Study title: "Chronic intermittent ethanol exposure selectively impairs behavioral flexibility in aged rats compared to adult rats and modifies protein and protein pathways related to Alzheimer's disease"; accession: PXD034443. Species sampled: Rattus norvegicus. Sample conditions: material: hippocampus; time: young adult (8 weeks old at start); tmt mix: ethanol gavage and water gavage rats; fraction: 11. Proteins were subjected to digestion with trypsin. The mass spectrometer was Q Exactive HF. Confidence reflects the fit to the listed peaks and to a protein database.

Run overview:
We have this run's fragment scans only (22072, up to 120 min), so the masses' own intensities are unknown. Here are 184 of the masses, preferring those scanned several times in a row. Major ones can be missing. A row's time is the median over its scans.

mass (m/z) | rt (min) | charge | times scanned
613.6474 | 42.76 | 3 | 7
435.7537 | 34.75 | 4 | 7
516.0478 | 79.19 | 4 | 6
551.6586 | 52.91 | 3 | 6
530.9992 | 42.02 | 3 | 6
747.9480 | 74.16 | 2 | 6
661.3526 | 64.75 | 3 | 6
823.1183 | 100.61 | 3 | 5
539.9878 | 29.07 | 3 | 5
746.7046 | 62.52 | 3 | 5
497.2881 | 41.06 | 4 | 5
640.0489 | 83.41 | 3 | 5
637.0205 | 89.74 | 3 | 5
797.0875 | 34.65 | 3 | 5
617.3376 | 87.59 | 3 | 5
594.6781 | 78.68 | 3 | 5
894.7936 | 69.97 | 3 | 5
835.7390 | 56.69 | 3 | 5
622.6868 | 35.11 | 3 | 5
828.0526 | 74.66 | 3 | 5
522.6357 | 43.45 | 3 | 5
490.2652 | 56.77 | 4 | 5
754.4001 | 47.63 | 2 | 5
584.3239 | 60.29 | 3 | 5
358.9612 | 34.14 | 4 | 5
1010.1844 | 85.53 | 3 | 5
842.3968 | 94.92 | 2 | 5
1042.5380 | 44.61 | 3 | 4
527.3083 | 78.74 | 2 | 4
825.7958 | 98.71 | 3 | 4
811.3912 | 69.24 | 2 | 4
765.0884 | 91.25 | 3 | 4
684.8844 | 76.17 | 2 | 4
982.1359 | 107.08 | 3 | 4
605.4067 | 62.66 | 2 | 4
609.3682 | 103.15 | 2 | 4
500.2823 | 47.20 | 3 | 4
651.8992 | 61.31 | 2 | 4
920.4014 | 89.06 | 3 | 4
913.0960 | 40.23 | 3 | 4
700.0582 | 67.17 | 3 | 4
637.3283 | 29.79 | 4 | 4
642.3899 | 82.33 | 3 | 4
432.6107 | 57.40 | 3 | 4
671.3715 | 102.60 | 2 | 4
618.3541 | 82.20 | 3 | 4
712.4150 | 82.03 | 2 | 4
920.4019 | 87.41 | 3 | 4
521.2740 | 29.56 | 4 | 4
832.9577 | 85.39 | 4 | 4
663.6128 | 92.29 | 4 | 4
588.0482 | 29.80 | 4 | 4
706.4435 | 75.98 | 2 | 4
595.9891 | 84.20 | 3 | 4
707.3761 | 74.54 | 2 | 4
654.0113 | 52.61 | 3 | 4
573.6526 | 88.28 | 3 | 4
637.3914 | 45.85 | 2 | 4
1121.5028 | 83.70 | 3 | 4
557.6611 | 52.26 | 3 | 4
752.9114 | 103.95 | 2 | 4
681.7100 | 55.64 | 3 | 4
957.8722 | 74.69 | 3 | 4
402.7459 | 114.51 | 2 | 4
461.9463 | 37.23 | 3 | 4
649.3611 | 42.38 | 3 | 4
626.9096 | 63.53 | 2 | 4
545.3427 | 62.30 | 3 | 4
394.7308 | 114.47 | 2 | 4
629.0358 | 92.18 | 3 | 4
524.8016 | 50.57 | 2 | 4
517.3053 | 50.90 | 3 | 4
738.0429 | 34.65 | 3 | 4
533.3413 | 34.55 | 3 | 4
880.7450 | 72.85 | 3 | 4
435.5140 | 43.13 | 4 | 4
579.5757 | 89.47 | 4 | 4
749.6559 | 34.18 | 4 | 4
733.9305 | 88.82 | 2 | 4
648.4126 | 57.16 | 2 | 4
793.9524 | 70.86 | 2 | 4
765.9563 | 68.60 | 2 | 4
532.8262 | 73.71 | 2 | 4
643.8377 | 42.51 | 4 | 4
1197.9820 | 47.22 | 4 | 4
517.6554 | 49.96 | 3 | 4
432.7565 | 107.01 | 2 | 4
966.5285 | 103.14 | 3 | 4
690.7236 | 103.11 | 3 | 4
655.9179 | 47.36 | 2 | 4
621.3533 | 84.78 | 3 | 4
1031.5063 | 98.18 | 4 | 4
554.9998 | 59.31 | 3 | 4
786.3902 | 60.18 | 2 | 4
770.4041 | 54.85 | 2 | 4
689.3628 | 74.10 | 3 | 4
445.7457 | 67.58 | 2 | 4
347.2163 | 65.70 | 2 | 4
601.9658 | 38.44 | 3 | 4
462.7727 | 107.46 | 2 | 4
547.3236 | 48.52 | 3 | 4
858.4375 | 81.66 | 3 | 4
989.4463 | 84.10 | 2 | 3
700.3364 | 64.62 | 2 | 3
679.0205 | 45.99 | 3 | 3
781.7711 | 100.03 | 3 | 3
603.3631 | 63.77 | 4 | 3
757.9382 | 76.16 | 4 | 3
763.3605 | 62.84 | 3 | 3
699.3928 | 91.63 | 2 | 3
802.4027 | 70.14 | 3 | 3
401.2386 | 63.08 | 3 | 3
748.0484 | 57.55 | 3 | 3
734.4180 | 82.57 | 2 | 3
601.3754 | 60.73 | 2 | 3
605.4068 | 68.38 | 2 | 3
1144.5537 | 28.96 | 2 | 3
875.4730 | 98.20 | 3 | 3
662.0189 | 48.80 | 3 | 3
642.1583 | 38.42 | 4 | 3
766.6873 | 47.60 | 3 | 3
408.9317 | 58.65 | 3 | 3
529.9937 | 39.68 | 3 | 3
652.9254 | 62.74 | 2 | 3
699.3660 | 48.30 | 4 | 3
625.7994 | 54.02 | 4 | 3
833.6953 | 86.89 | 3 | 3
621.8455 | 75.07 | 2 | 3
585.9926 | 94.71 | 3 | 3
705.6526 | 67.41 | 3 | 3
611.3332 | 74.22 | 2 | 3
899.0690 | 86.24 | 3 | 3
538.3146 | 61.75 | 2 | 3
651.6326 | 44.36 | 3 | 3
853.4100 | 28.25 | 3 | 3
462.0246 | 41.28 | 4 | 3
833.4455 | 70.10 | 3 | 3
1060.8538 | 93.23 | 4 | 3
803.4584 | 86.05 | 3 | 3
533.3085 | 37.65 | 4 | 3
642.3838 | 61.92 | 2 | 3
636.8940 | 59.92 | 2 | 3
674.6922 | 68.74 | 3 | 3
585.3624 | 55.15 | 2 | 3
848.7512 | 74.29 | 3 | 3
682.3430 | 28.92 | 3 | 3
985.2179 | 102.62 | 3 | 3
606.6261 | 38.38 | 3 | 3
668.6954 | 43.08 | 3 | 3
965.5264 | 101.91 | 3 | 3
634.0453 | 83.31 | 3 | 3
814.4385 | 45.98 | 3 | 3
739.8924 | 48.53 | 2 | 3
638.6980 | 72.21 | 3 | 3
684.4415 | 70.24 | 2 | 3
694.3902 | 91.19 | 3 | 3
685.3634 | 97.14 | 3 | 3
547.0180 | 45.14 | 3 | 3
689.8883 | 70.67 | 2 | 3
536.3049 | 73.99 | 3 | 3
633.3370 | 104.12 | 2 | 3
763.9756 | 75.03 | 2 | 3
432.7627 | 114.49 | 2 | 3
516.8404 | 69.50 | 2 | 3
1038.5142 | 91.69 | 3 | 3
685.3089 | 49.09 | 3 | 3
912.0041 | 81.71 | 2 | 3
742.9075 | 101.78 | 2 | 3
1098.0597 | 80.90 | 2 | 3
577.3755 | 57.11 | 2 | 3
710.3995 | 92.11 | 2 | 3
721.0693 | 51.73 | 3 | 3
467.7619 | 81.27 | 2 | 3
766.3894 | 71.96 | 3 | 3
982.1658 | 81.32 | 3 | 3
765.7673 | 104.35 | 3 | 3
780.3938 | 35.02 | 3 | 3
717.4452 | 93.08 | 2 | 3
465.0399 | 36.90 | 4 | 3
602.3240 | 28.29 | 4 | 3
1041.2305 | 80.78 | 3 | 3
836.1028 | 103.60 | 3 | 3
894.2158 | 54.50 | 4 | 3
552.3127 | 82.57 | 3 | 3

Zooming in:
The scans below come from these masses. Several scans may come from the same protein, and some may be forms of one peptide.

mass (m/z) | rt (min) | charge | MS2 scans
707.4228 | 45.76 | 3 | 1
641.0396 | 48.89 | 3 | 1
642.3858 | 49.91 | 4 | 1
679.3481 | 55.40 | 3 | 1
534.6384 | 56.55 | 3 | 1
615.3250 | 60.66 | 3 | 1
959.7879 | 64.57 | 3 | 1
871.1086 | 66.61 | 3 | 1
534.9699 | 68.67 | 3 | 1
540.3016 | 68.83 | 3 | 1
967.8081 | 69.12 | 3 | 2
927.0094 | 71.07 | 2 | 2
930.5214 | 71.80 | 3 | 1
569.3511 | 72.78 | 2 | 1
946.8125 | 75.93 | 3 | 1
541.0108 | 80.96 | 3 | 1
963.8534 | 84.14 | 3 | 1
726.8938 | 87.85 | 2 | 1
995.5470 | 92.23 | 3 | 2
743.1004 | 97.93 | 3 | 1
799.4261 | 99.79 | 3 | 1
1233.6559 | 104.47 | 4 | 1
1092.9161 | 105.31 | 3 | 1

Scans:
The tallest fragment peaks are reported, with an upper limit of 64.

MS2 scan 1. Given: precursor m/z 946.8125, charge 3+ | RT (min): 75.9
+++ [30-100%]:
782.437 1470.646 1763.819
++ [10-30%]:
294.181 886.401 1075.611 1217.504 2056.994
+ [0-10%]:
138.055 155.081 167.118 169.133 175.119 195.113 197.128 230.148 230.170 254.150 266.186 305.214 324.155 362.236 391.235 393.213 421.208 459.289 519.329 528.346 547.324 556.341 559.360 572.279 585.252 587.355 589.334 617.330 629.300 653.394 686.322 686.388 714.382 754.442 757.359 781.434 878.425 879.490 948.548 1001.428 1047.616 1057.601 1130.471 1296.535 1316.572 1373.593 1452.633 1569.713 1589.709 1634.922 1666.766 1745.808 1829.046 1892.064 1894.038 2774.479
Best hit: (+304.21)-GPPPEPPVPPVPGVSEDEAGGPGGADR 99%
Fragment matches: y19 (1763.82); y16 (1470.65); b5 (782.44); b8 (1075.61); internal-PPV (294.18); y22 (2056.99); y13 (1217.50); y10 (886.40); b1 (362.24); a8 (1047.62); a5 (754.44); y18 (1666.77); b6 (879.49); internal-PP (195.11); y9 (757.36); internal-PPPE (421.21); y11 (1001.43); y8 (686.32); y15 (1373.59); y1 (175.12); y17 (1569.71); y16-H2O (1452.63); b3 (556.34); b2 (459.29); y19-H2O (1745.81); internal-PG (155.08); internal-PV-CO (169.13); y12 (1130.47); internal-PP-CO (167.12); internal-PPEPPV (617.33); internal-PPVPPV (587.36); y7 (629.30); y6 (572.28); internal-PPE (324.16); a3 (528.35); b8-H2O (1057.60); y14 (1316.57); internal-PV (197.13); internal-VPG (254.15); b4 (653.39); internal-PGVSED (585.25); internal-PPVPGV (547.32); cleaved tag (305.21); internal-PPVP (391.24)

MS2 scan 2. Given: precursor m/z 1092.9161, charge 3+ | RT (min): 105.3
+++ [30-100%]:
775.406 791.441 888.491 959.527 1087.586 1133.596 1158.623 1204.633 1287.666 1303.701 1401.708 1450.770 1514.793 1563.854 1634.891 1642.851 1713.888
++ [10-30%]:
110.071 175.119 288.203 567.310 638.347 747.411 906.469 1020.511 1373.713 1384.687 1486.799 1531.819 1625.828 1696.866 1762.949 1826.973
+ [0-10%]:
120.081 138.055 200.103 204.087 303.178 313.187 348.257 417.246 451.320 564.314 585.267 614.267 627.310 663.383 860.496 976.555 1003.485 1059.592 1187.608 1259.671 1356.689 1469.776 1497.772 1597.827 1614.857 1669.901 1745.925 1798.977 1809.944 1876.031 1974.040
Best hit: (+304.21)-FDAHLAQAENLQALFVALNDQVFEIR 99%
Fragment matches: b10 (1401.71); b11 (1514.79); b13 (1713.89); b12 (1642.85); y10 (1204.63); b4 (775.41); y12 (1450.77); b7 (1087.59); b9 (1287.67); b5 (888.49); b6 (959.53); y11 (1303.70); b8 (1158.62); y13 (1563.85); y14 (1634.89); y9 (1133.60); y6 (791.44); y8 (1020.51); b3 (638.35); b13-NH3 (1696.87); b14 (1826.97); b12-NH3 (1625.83); b2 (567.31); y15 (1762.95); a10 (1373.71); immonium H (110.07); y1 (175.12); y2 (288.20); a11 (1486.80); a4 (747.41); y7 (906.47); b10-NH3 (1384.69); y4 (564.31); a7 (1059.59); a12 (1614.86); b11-NH3 (1497.77); y15-NH3 (1745.93); a9 (1259.67); immonium F (120.08); b14-NH3 (1809.94); a5 (860.50); b15 (1974.04); y16 (1876.03); internal-AQ (200.10); internal-LAQ (313.19); y5 (663.38); y3 (417.25); y8-NH3 (1003.49); a14 (1798.98); y10-NH3 (1187.61)

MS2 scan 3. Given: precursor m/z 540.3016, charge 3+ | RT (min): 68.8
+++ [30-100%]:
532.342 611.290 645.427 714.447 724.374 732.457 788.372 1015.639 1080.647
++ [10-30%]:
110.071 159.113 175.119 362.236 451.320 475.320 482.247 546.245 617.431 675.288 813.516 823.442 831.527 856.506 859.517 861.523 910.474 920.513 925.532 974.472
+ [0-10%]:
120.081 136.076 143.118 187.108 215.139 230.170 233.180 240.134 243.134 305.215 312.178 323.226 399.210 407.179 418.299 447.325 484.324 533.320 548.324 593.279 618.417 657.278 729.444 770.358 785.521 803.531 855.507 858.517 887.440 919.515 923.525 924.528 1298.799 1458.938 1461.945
Best hit: (+304.21)-GLGISVLEM(+15.99)SHR 99%
Fragment matches: b3 (532.34); b5-H2O (714.45); b5 (732.46); y6-CH4SO (724.37); y6 (788.37); y5-CH4SO (611.29); b4 (645.43); y5 (675.29); y8-CH4SO (910.47); b2 (475.32); y1 (175.12); y4-CH4SO (482.25); y7-CH4SO (823.44); b6 (831.53); immonium H (110.07); internal-SV-CO (159.11); y4 (546.25); b1 (362.24); b6-H2O (813.52); y8 (974.47); a4 (617.43); y3 (399.21); y7 (887.44); y5-H2O (657.28); cleaved tag (305.22); y2 (312.18); a2 (447.33); internal-SV (187.11); a6 (803.53); y6-H2O (770.36); internal-LE (243.13); internal-LE-CO (215.14)

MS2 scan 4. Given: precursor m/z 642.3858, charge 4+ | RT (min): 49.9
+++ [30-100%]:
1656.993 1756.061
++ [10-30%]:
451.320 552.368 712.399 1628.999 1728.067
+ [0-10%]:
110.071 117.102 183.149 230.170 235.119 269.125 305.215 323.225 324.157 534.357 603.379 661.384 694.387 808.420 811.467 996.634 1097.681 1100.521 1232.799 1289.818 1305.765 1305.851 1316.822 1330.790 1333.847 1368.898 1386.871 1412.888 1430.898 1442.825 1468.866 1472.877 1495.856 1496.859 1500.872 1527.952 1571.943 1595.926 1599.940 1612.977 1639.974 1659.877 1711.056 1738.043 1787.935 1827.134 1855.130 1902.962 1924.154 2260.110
Best hit: (+304.21)-K(+304.21)RPLETPPEVVC(+57.02)TK(+304.21) 99%
Fragment matches: b9 (1656.99); b10 (1756.06); a9 (1629.00); y3 (712.40); y2 (552.37); y1 (451.32); a10 (1728.07); b6 (1333.85); b11 (1855.13); y4 (811.47); b7 (1430.90); b8 (1527.95); b5 (1232.80); b7-H2O (1412.89); a6 (1305.85); y3-H2O (694.39); b9-NH3 (1639.97); b10-H2O (1738.04); b6-NH3 (1316.82); cleaved tag (305.22); internal-PPE (324.16); y2-H2O (534.36); a11 (1827.13)

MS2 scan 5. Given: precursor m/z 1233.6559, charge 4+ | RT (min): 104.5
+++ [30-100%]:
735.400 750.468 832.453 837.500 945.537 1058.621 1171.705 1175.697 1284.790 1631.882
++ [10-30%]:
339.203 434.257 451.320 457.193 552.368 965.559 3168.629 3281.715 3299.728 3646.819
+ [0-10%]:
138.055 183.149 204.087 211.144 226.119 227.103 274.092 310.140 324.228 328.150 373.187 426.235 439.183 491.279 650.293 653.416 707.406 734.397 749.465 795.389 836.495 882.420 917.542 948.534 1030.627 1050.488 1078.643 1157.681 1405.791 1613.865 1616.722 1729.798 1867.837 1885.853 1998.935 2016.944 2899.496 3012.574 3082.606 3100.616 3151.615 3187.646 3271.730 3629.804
Best hit: (+304.21)-EGPFPLILLPQFGGYWIEGTNHEISSIPETEPLQSPTTK(+304.21) 99%
Fragment matches: y4 (750.47); b6 (945.54); b7 (1058.62); y8 (1175.70); b9 (1284.79); b4 (735.40); y5 (837.50); b8 (1171.71); y12 (1631.88); b5 (832.45); y1 (451.32); y6 (965.56); y2 (552.37); internal-LPQ (339.20); internal-PETE (457.19); b1 (434.26); internal-PL (211.14); a6 (917.54); internal-PL-CO (183.15); internal-PLQS (426.24); y8-H2O (1157.68); internal-PQ (226.12); y6-NH3 (948.53); y3 (653.42); b26 (3187.65); a7 (1030.63); a4 (707.41); internal-PET (328.15); internal-PLI (324.23); internal-PE (227.10); b25 (3100.62); internal-PQF (373.19); y7 (1078.64); internal-PQFGGY (650.29); b2 (491.28); b25-H2O (3082.61); y12-H2O (1613.87); internal-PET-H2O (310.14); y10 (1405.79); y30-H2O (3629.80)

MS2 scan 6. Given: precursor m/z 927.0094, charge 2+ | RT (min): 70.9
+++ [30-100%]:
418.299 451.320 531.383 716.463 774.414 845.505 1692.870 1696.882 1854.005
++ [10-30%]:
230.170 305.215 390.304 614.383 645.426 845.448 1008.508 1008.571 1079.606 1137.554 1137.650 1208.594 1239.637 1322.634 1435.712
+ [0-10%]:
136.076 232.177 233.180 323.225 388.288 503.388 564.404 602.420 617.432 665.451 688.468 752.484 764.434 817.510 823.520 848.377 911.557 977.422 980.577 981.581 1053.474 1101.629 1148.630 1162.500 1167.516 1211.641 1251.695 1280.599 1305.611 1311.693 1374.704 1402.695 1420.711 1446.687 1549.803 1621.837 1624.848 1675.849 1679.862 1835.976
Best hit: (+304.21)-LINAEYAC(+57.02)YK(+304.21) 99%
Fragment matches: b1 (418.30); b5 (845.51); b2 (531.38); b4 (716.46); y3 (774.41); y1 (451.32); y4 (845.45); a1 (390.30); b7 (1079.61); b3 (645.43); cleaved tag (305.22); y2 (614.38); y8 (1322.63); y5 (1008.51); b6 (1008.57); y6 (1137.55); y9 (1435.71); y7 (1208.59); b8 (1239.64); a4 (688.47); b9 (1402.70); a8 (1211.64); a5 (817.51); a2 (503.39); immonium Y (136.08); a3 (617.43); a6 M+1 (981.58); a6 (980.58); y8-NH3 (1305.61); a9 (1374.70)

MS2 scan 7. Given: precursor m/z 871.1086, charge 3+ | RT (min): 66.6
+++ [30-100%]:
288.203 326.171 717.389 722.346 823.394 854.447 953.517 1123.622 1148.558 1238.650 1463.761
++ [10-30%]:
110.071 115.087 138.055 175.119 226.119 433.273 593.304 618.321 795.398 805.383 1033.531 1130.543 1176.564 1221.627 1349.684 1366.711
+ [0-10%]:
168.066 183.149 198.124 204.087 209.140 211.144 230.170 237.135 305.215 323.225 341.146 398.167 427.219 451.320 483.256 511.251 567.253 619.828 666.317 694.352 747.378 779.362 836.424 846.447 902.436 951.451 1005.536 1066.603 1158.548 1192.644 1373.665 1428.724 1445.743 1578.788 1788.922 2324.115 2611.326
Best hit: (+304.21)-QC(+57.02)ETPLDPQN(+0.98)GIVHVNTDIR 99%
Fragment matches: b4 (823.39); b7 (1148.56); y2 (288.20); y13 (1463.76); y11 (1238.65); y7 (854.45); y10 (1123.62); b3 (722.35); y8 (953.52); internal-PLD (326.17); y6 (717.39); y5 (618.32); b1 (433.27); b6 (1033.53); b4-H2O (805.38); b2 (593.30); immonium H (110.07); internal-PQ (226.12); y1 (175.12); y12-NH3 (1349.68); a4 (795.40); y12 (1366.71); y11-NH3 (1221.63); b7-H2O (1130.54); a6 (1005.54); y9 (1066.60); y13-H2O (1445.74); y14 (1578.79); internal-VH (237.14); internal-DPQ (341.15); a3 (694.35); internal-PL-CO (183.15); y11^2 (619.83); y16 (1788.92); internal-PQ-CO (198.12); internal-PQN(+0.98)G (398.17); parent (2611.33); cleaved tag (305.22); y15^2 (846.45); b18 (2324.12); internal-PQN(+0.98)GI (511.25); internal-VH-CO (209.14); b5-H2O (902.44); b9 (1373.67); internal-PL (211.14); internal-TPLD (427.22)

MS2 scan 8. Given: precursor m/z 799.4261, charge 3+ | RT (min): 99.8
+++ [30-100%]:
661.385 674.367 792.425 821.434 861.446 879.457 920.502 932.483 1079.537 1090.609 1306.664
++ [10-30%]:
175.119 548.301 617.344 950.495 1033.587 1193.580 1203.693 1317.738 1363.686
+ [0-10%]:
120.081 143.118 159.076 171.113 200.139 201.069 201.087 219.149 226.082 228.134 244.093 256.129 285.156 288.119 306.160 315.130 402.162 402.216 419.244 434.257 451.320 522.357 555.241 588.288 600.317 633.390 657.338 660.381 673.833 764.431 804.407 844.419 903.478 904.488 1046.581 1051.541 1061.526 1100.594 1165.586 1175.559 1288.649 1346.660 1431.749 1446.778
Best hit: (+304.21)-ENLMSAENLGIVFGPTLMR 99%
Fragment matches: y10 (1090.61); y8 (920.50); y7 (821.43); b3 (661.39); b4 (792.43); y6 (674.37); b5-H2O (861.45); b5 (879.46); b7 (1079.54); b9 (1306.66); b6-H2O (932.48); b8 (1193.58); b2 (548.30); b6 (950.50); y9 (1033.59); y5 (617.34); b10 (1363.69); y11 (1203.69); y12 (1317.74); y1 (175.12); a3 (633.39); y6-NH3 (657.34); internal-SAE (288.12); internal-AE (201.09); internal-NL (228.13); internal-EN-H2O (226.08); internal-EN (244.09); b1 (434.26); b10-NH3 (1346.66); internal-SA (159.08); b9-H2O (1288.65); a4 (764.43); internal-AEN (315.13); y7-NH3 (804.41); internal-SAEN (402.16); b7-H2O (1061.53); b8-H2O (1175.56); internal-NL-CO (200.14); immonium F (120.08); y5-NH3 (600.32); internal-NLG (285.16); y13 (1446.78); y8-NH3 M+1 (904.49); a7 (1051.54); y8-NH3 (903.48); y2 (306.16); internal-LG-CO (143.12); internal-LG (171.11); internal-GPT (256.13); y3 (419.24); a8 (1165.59); y3-NH3 (402.22)

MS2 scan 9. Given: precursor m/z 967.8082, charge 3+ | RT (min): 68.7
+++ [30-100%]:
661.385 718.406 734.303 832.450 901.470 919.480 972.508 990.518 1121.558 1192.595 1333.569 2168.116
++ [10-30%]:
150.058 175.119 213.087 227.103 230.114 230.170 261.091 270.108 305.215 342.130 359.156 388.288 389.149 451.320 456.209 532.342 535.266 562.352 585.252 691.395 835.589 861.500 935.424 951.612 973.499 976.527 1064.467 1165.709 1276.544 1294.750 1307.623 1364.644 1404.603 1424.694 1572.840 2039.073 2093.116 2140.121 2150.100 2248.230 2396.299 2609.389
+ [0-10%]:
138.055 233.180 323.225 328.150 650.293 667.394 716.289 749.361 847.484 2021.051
Best hit: (+304.21)-LNEGNSAMAN(+0.98)GIEK(+304.21)EPETQEM 99%
Fragment matches: b6-H2O (901.47); b7 (990.52); b6 (919.48); b15 (2168.12); b8 (1121.56); y6 (734.30); b7-H2O (972.51); b5 (832.45); b3 (661.39); b4 (718.41); b9 (1192.60); b14 (2039.07); b10 (1307.62); cleaved tag (305.22); internal-TQ (230.11); b2 (532.34); internal-EK(+304.21) (562.35); y2-H2O (261.09); b15-H2O (2150.10); y9 (1424.69); a15 (2140.12); internal-EK(+304.21)E (691.40); y1 (150.06); internal-PETQE (585.25); y3-H2O (389.15); internal-EP (227.10); internal-PETQ (456.21); internal-ETQ (359.16); b7-NH3 (973.50); b11 (1364.64); internal-PET (328.15); b14-H2O (2021.05); y6-H2O (716.29)

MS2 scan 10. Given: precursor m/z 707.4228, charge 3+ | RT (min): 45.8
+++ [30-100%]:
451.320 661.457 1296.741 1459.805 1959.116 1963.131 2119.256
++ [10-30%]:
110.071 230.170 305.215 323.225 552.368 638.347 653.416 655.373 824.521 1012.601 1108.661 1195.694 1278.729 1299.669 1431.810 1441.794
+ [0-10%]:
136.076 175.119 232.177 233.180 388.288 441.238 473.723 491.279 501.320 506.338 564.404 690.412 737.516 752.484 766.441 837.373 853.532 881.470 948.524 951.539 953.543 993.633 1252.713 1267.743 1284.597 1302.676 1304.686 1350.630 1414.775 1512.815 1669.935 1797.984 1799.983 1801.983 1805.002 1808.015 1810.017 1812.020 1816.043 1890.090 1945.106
Best hit: (+304.21)-K(+304.21)QQDSTYPIK(+304.21) 99%
Fragment matches: y3 (661.46); y1 (451.32); b7 (1459.81); b6 (1296.74); b4 (1108.66); a7 (1431.81); b5 (1195.69); b6-H2O (1278.73); b7-H2O (1441.79); y4 (824.52); cleaved tag (305.22); y6 (1012.60); y2 (564.40); b1 (737.52); b9 (1669.94); b3 (993.63); immonium Y (136.08)

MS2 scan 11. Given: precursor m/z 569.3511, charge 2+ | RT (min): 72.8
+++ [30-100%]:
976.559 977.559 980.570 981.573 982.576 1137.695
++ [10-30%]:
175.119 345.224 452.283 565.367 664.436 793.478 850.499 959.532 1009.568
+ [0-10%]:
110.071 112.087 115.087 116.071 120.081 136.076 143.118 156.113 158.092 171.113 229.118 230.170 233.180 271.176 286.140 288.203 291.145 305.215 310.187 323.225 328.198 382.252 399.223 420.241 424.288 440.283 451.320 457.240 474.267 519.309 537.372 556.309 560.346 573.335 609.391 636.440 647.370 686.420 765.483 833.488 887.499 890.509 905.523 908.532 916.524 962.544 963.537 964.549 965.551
Best hit: (+304.21)-FIVEGLR 99%
Fragment matches: parent (1137.70); y1 (175.12); y3 (345.22); b2 (565.37); b5 (850.50); b3 (664.44); b1 (452.28); b4 (793.48); y1-NH3 (158.09); y6 (686.42); y3-NH3 (328.20); cleaved tag (305.22); y5 (573.34); a1 (424.29); y2-NH3 (271.18); immonium F (120.08); immonium R-NH3 (112.09); a2 (537.37); y4 (474.27); y5-NH3 (556.31); y4-NH3 (457.24); internal-VEG (286.14); parent-H2O^2 (560.35); a4 (765.48); internal-IVEG (399.22); a3 (636.44); y2 (288.20)

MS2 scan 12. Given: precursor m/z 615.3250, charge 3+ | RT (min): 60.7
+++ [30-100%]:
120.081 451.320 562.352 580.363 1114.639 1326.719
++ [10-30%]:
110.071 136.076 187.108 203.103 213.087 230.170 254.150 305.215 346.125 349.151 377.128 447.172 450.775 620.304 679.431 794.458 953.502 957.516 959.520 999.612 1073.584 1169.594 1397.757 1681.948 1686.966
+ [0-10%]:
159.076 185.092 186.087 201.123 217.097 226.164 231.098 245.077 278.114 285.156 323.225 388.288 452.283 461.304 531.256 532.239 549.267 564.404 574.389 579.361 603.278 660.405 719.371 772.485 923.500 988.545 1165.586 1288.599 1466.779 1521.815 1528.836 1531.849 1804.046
Best hit: ASLYNAVTTEDVEK(+304.21) 99%
Fragment matches: y2 (580.36); y1 (451.32); y2-H2O (562.35); y4 (794.46); b3-H2O (254.15); y3 (679.43); immonium Y (136.08); cleaved tag (305.22); b6 (620.30); internal-TED (346.13); internal-YNA (349.15); internal-TTED (447.17); b6-NH3 (603.28); b5 (549.27); b5-NH3 (532.24); b2 (159.08); y5 (923.50); b5-H2O (531.26); internal-NAV (285.16); b7 (719.37); y1^2 (226.16)

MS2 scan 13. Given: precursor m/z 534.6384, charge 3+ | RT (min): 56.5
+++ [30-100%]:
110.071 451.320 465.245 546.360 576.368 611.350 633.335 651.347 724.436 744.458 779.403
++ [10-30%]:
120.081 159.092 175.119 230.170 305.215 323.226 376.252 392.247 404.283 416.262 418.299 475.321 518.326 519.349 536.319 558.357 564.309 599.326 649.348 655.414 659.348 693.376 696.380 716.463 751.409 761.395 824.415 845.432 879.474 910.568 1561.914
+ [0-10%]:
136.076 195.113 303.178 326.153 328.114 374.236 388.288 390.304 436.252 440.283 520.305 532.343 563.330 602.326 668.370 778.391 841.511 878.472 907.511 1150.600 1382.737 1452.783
Best hit: (+304.21)-C(+57.02)VSQVIC(+57.02)K(+304.21) 99%
Fragment matches: y2 (611.35); b4 (779.40); y1 (451.32); b1 (465.25); b3-H2O (633.34); b3 (651.35); y3 (724.44); b2 (564.31); cleaved tag (305.22); b4-H2O (761.40); a4 (751.41); a2 (536.32); b5 (878.47)

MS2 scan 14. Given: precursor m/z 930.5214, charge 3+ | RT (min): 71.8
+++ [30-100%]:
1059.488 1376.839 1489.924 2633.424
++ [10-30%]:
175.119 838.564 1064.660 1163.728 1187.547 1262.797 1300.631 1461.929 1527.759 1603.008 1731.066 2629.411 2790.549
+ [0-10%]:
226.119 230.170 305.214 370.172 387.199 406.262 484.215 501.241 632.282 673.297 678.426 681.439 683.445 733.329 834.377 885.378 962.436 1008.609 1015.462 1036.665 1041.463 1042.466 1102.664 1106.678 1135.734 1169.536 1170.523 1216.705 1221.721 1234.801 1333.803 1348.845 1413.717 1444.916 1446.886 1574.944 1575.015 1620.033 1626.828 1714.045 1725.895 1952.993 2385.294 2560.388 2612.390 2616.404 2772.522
Best hit: (+304.21)-TK(+304.21)PEVVNILQPQTTMNPDR 99%
Fragment matches: b7 (1376.84); y9 (1059.49); b8 (1489.92); b6 (1262.80); b9 (1603.01); b5 (1163.73); y11 (1300.63); y10 (1187.55); b4 (1064.66); b10 (1731.07); b2 (838.56); a8 (1461.93); y13 (1527.76); y1 (175.12); a5 (1135.73); y7 (834.38); y10-NH3 (1170.52); y14 (1626.83); a7 (1348.85); y12 (1413.72); y8 (962.44); y3 (387.20); y6 (733.33); y9-NH3 (1042.47); a6 (1234.80); y10-H2O (1169.54); cleaved tag (305.21); b1 (406.26); y5 (632.28); y4 (501.24); y15 (1725.90); internal-QP (226.12); b10-NH3 (1714.05); a4 (1036.67); internal-PQTTMN (673.30); y3-NH3 (370.17); y4-NH3 (484.22); a9 (1575.02)

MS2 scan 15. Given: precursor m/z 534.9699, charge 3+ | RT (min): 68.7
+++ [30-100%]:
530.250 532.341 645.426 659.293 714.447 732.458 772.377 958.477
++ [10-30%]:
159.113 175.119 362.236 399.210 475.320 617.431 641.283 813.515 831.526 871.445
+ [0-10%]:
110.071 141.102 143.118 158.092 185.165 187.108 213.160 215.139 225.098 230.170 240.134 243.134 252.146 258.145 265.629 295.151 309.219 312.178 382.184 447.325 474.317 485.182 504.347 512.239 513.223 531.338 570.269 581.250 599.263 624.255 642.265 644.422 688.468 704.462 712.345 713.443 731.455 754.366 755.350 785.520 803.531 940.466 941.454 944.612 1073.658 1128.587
Against scan 3, the neutral mass is about 16.00 Da lighter. Shared peaks include that scan's b2, b3, b4, b5, b6, y1, y2 and y3. Shifted by that mass: scan 3's y4 to 530.25, y5 to 659.29, y6 to 772.38, y7 to 871.45, y8 to 958.48.
Best hit: (+304.21)-GLGISVLEMSHR 99%
Fragment matches: b3 (532.34); y6 (772.38); y5 (659.29); b5-H2O (714.45); b5 (732.46); y4 (530.25); b4 (645.43); y8 (958.48); b2 (475.32); y1 (175.12); y7 (871.45); b6 (831.53); y3 (399.21); internal-SV-CO (159.11); b6-H2O (813.52); a4 (617.43); y5-H2O (641.28); b1 (362.24); immonium H (110.07); internal-GIS-H2O (240.13); y2 (312.18); y6-NH3 (755.35); internal-LE (243.13); a6 (803.53); internal-SV (187.11); internal-LE-CO (215.14); y2-NH3 (295.15); y3-NH3 (382.18); a5 (704.46); y5-NH3 (642.27); a2 (447.33); internal-VL-CO (185.17); internal-SH (225.10); y6-H2O (754.37); y4-NH3 (513.22); y1-NH3 (158.09); y8-NH3 (941.45); y8-H2O (940.47); y10 (1128.59); internal-VL (213.16); internal-GIS (258.15); a3 (504.35); y4-H2O (512.24); b7 (944.61); y4^2 (265.63); b8 (1073.66); internal-EMSH (485.18)

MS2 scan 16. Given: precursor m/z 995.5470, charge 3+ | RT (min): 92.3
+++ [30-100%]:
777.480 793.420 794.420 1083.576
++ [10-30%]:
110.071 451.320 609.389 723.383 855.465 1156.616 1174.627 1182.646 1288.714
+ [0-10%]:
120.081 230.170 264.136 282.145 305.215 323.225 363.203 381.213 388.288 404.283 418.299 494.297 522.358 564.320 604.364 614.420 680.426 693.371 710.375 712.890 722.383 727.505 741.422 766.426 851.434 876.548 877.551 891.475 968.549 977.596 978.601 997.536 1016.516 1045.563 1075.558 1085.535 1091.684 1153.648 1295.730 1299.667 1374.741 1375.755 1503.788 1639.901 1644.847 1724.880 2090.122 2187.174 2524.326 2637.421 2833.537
Best hit: (+304.21)-VC(+57.02)SAAPPSVLSETGFSLTVPASAK(+304.21) 90%
Fragment matches: y5 (777.48); b5 (793.42); y1 (451.32); y3 (609.39); y2 (522.36); internal-PPSVL (494.30); b1 (404.28); b4 (722.38); cleaved tag (305.22); immonium F (120.08); y4 (680.43); internal-PPS-H2O (264.14); b2 (564.32); internal-PPSV (381.21); y6 (876.55); y7 (977.60); internal-PPS (282.15)

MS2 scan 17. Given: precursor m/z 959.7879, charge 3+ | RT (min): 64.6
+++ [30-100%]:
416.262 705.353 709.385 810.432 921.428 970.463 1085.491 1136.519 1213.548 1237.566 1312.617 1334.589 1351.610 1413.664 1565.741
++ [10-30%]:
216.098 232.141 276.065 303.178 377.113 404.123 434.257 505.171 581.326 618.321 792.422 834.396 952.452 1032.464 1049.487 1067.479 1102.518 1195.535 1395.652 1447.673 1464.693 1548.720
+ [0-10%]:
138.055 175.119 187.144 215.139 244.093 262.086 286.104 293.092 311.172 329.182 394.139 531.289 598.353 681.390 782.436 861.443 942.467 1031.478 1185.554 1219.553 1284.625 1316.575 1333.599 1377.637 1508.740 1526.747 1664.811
Best hit: (+304.21)-EFQTC(+57.02)DQVTLNTSQSESSDLAGR 99%
Fragment matches: b3 (709.39); b4 (810.43); y13 (1351.61); b6 (1085.49); b7 (1213.55); y11 (1136.52); y9 (921.43); b8 (1312.62); y12 (1237.57); y15 (1565.74); b5 (970.46); y7 (705.35); y13-NH3 (1334.59); b9 (1413.66); y4 (416.26); b2 (581.33); b9-H2O (1395.65); b1 (434.26); y10 (1049.49); b4-H2O (792.42); y14 (1464.69); y8 (834.40); y2 (232.14); y15-NH3 (1548.72); b7-H2O (1195.54); b6-H2O (1067.48); y14-NH3 (1447.67); y3 (303.18); internal-C(+57.02)DQ (404.12); internal-NT (216.10); internal-C(+57.02)D (276.07); y10-NH3 (1032.46); y6 (618.32); internal-TC(+57.02)D (377.11); internal-QTC(+57.02)D (505.17); b5-H2O (952.45); a7 (1185.55); y1 (175.12); internal-DQ (244.09); y12-H2O (1219.55); a5 (942.47); internal-TL-CO (187.14); b10-H2O (1508.74); internal-QVT (329.18); a3 (681.39); internal-TC(+57.02) (262.09); y5 (531.29); y16 (1664.81); internal-QVT-H2O (311.17); a4 (782.44); b10 (1526.75); y13-H2O (1333.60); a8 (1284.63); internal-TL (215.14); y10-H2O (1031.48)

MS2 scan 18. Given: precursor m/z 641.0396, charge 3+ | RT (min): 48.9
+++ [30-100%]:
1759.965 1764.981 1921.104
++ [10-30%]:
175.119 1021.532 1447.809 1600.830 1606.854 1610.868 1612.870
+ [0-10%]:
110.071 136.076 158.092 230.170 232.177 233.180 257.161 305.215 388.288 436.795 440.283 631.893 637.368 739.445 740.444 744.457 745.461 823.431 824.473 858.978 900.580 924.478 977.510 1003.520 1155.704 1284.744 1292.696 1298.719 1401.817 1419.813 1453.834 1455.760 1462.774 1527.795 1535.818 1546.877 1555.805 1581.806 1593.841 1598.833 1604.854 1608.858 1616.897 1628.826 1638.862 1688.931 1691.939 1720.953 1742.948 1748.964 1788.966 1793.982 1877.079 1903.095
Best hit: (+304.21)-YK(+304.21)PTGEYVTVR 99%
Fragment matches: parent (1921.10); y9 (1021.53); y1 (175.12); b7 (1447.81); b6 (1284.74); b2 (900.58); y5 (637.37); y10 (1453.83); b8 (1546.88); cleaved tag (305.22); y7 (823.43); a7 (1419.81); immonium Y (136.08); a1 (440.28); y8 (924.48); b9^2 (824.47); y1-NH3 (158.09); b5 (1155.70); y2-NH3 (257.16); y9-H2O (1003.52)

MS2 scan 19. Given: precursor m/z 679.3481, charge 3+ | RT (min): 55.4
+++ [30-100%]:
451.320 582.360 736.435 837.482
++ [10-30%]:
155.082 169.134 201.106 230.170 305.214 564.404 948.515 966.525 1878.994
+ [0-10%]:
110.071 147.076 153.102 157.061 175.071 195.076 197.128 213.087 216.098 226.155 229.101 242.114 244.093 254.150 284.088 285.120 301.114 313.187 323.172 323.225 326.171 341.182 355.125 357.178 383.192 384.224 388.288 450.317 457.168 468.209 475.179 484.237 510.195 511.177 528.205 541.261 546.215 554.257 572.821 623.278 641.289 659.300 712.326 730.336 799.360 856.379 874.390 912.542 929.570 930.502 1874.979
Best hit: SSQGDALASGPVETGPMK(+304.21) 99%
Fragment matches: y1 (451.32); y4 (736.44); y2 (582.36); y5 (837.48); internal-PV-CO (169.13); internal-GP (155.08); y6 (966.53); y6-H2O (948.52); internal-PM-CO (201.11); cleaved tag (305.21); b10-H2O (856.38); b10 (874.39); b7 (659.30); internal-PVE (326.17); internal-QGD (301.11); b6 (546.22); internal-PV (197.13); b6-H2O (528.21); b8 (730.34); internal-GPV (254.15); b7-H2O (641.29); b3-H2O (285.12); internal-SGPV (341.18); b5-H2O (457.17); internal-GPVE (383.19); internal-SQ (216.10); internal-GDA (244.09); internal-PVETG (484.24); internal-SGP (242.11); b5 (475.18); b9-H2O (799.36); b8-H2O (712.33); b2 (175.07); internal-PM (229.10); internal-GDAL (357.18); y8-H2O^2 (572.82); a2 (147.08); b2-H2O (157.06)

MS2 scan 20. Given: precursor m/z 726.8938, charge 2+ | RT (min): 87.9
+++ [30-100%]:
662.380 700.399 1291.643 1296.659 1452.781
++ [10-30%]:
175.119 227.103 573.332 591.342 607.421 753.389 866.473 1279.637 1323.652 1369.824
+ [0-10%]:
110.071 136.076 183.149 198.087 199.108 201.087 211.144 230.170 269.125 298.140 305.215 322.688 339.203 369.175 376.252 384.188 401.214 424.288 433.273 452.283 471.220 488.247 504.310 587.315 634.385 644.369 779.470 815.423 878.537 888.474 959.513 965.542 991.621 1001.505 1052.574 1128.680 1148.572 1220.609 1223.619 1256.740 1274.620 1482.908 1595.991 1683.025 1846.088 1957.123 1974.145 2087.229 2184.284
Best hit: (+304.21)-FWDLVSPER 99%
Fragment matches: parent (1452.78); y6 (700.40); b3 (753.39); y1 (175.12); b4 (866.47); y8 (1001.51); y3-NH3 (384.19); b5 (965.54); b1 (452.28); y3 (401.21); cleaved tag (305.22); b6 (1052.57); y7 (815.42); y4-NH3 (471.22); y4 (488.25); a1 (424.29); y5 (587.32)

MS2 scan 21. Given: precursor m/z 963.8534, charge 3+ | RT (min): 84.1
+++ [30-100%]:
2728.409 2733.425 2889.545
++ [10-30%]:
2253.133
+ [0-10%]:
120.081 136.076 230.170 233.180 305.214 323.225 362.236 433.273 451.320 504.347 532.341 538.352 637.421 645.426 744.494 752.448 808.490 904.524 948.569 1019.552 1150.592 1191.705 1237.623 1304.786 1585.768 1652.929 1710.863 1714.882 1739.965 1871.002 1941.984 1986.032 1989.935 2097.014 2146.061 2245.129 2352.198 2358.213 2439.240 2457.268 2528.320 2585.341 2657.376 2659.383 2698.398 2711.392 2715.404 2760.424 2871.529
Best hit: (+304.21)-GAVLVC(+57.02)DMSSNFLSRPVDVSK(+304.21) 99%
Fragment matches: parent (2889.55); b18 (2253.13); b4 (645.43); y14 (1871.00); b3 (532.34); b5 (744.49); y3 (637.42); y18 (2358.21); y16 (2146.06); y6 (948.57); b7 (1019.55); y17 (2245.13); b2 (433.27); y19 (2457.27); b15 (1941.98); immonium F (120.08); b1 (362.24); y2 (538.35); y1 (451.32); cleaved tag (305.21); y4 (752.45); y13 (1739.97); y20 (2528.32); b12 (1585.77); b20 (2439.24); b6 (904.52); y8 (1191.71); a3 (504.35); y12 (1652.93); b8 (1150.59); y15 (1986.03); b9 (1237.62); b19 (2352.20); y9 (1304.79)

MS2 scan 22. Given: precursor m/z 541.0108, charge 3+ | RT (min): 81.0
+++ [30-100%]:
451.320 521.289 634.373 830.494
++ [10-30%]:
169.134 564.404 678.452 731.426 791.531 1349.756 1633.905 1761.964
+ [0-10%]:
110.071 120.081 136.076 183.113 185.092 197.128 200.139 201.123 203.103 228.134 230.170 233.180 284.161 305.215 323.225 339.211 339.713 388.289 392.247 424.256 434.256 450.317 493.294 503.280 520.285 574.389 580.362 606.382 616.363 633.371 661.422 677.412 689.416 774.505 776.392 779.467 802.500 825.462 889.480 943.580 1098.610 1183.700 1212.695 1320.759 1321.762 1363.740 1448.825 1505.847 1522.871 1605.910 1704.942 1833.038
Best hit: (+304.21)-SEIPVINLK(+304.21) 99%
Fragment matches: b3 (634.37); y1 (451.32); b5 (830.49); b2 (521.29); y3 (678.45); y2 (564.40); b4 (731.43); internal-PV-CO (169.13); y4 (791.53); internal-PV (197.13); a5 (802.50); a3 (606.38); y3-NH3 (661.42); y4-NH3 (774.51); internal-IN (228.13); cleaved tag (305.22); internal-IN-CO (200.14); a2 (493.29); b1 (392.25); internal-PVIN (424.26); b2-H2O (503.28); b6 (943.58); b3-H2O (616.36)

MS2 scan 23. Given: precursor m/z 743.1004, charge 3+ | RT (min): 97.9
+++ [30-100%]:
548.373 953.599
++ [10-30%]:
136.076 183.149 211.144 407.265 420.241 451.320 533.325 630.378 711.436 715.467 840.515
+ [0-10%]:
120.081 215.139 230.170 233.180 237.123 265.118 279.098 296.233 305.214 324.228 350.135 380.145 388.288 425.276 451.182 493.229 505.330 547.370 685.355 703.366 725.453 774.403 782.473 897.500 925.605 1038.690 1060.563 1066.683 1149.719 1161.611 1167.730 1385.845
Best hit: (+304.21)-DLPIPLITYDAYPK(+304.21) 99%
Fragment matches: y2 (548.37); b6 (953.60); b2 (533.33); b3 (630.38); internal-LP (211.14); b5 (840.52); y1 (451.32); y3 (711.44); internal-LP-CO (183.15); b1 (420.24); immonium Y (136.08); b7 (1066.68); internal-PLITYD (703.37); internal-TYD (380.15); internal-LPI (324.23); y5 (897.50); y4 (782.47); internal-PLIT (425.28); b8 (1167.73); b8-H2O (1149.72); internal-YD (279.10); a6 (925.61); internal-TY-CO (237.12); cleaved tag (305.21); internal-IT (215.14); y6 (1060.56); internal-YDA (350.14); internal-TY (265.12); y7 (1161.61); internal-ITYD (493.23); internal-TYDA (451.18); a2 (505.33); b4-H2O (725.45); a7 (1038.69)

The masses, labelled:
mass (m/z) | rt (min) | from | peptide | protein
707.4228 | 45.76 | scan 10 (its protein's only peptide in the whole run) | (+304.21)-K(+304.21)QQDSTYPIK(+304.21) | Stt3a (rests on one peptide)
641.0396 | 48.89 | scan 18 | (+304.21)-YK(+304.21)PTGEYVTVR | Strada
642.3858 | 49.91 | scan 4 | (+304.21)-K(+304.21)RPLETPPEVVC(+57.02)TK(+304.21) | Nova2
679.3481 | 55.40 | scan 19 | SSQGDALASGPVETGPMK(+304.21) | Mtor
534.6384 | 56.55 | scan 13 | (+304.21)-C(+57.02)VSQVIC(+57.02)K(+304.21) | Cr1l
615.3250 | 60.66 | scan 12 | ASLYNAVTTEDVEK(+304.21) | Psat1
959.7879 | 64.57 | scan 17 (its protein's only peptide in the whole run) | (+304.21)-EFQTC(+57.02)DQVTLNTSQSESSDLAGR | Bltp3b (rests on one peptide)
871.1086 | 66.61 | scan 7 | (+304.21)-QC(+57.02)ETPLDPQN(+0.98)GIVHVNTDIR | Cr1l
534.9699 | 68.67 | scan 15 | (+304.21)-GLGISVLEMSHR | Psat1
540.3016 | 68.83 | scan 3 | (+304.21)-GLGISVLEM(+15.99)SHR | Psat1
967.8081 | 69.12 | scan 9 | (+304.21)-LNEGNSAMAN(+0.98)GIEK(+304.21)EPETQEM | Septin9
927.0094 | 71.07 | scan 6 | (+304.21)-LINAEYAC(+57.02)YK(+304.21) | Rap1gap
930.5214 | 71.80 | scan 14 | (+304.21)-TK(+304.21)PEVVNILQPQTTMNPDR | Nova2
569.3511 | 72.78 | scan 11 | (+304.21)-FIVEGLR | Strada
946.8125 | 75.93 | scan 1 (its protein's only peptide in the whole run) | (+304.21)-GPPPEPPVPPVPGVSEDEAGGPGGADR | Adgrl1 (rests on one peptide)
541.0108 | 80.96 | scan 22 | (+304.21)-SEIPVINLK(+304.21) | Rtn3
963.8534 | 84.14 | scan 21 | (+304.21)-GAVLVC(+57.02)DMSSNFLSRPVDVSK(+304.21) | Psat1
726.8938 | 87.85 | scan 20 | (+304.21)-FWDLVSPER | Pik3r4
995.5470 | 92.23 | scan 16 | (+304.21)-VC(+57.02)SAAPPSVLSETGFSLTVPASAK(+304.21) | Rtn3
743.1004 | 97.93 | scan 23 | (+304.21)-DLPIPLITYDAYPK(+304.21) | Chn1
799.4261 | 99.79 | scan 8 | (+304.21)-ENLMSAENLGIVFGPTLMR | Chn1
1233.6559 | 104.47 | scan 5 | (+304.21)-EGPFPLILLPQFGGYWIEGTNHEISSIPETEPLQSPTTK(+304.21) | Rap1gap
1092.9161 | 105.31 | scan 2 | (+304.21)-FDAHLAQAENLQALFVALNDQVFEIR | Mtor

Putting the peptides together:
- Scans 2 and 19: 2 peptides of Serine/threonine-protein kinase mTOR (Mtor, P42346). These scans cover residues 683-708 and 1239-1256 of its 2549 residues.
- Scans 3, 12, 15 and 21: 3 peptides of Phosphoserine aminotransferase (Psat1, A0A0G2KAC0). These scans cover residues 34-45, 170-190 and 343-356 of its 370 residues.
- Scans 4 and 14: 2 peptides of NOVA alternative splicing regulator 2 (Nova2, F1M4H5). These scans cover residues 74-87 and 175-193 of its 656 residues.
- Scans 5 and 6: 2 peptides of Rap1 GTPase-activating protein (Rap1gap, A0A8I5ZN32). These scans cover residues 104-142 and 433-442 of its 753 residues.
- Scans 7 and 13: 2 peptides of Complement component receptor 1-like protein (Cr1l, Q63135). These scans cover residues 98-117 and 413-420 of its 559 residues.
- Scans 8 and 23: 2 peptides of N-chimaerin (Chn1, P30337). These scans cover residues 224-237 and 285-303 of its 334 residues.
- Scans 11 and 18: 2 peptides of STE20-related kinase adapter protein alpha (Strada, A0A8I6GKR2). These scans cover residues 19-25 and 90-100 of its 441 residues.
- Scans 16 and 22: 2 peptides of Reticulon-3 (Rtn3, Q6RJR6). These scans cover residues 337-345 and 537-560 of its 940 residues.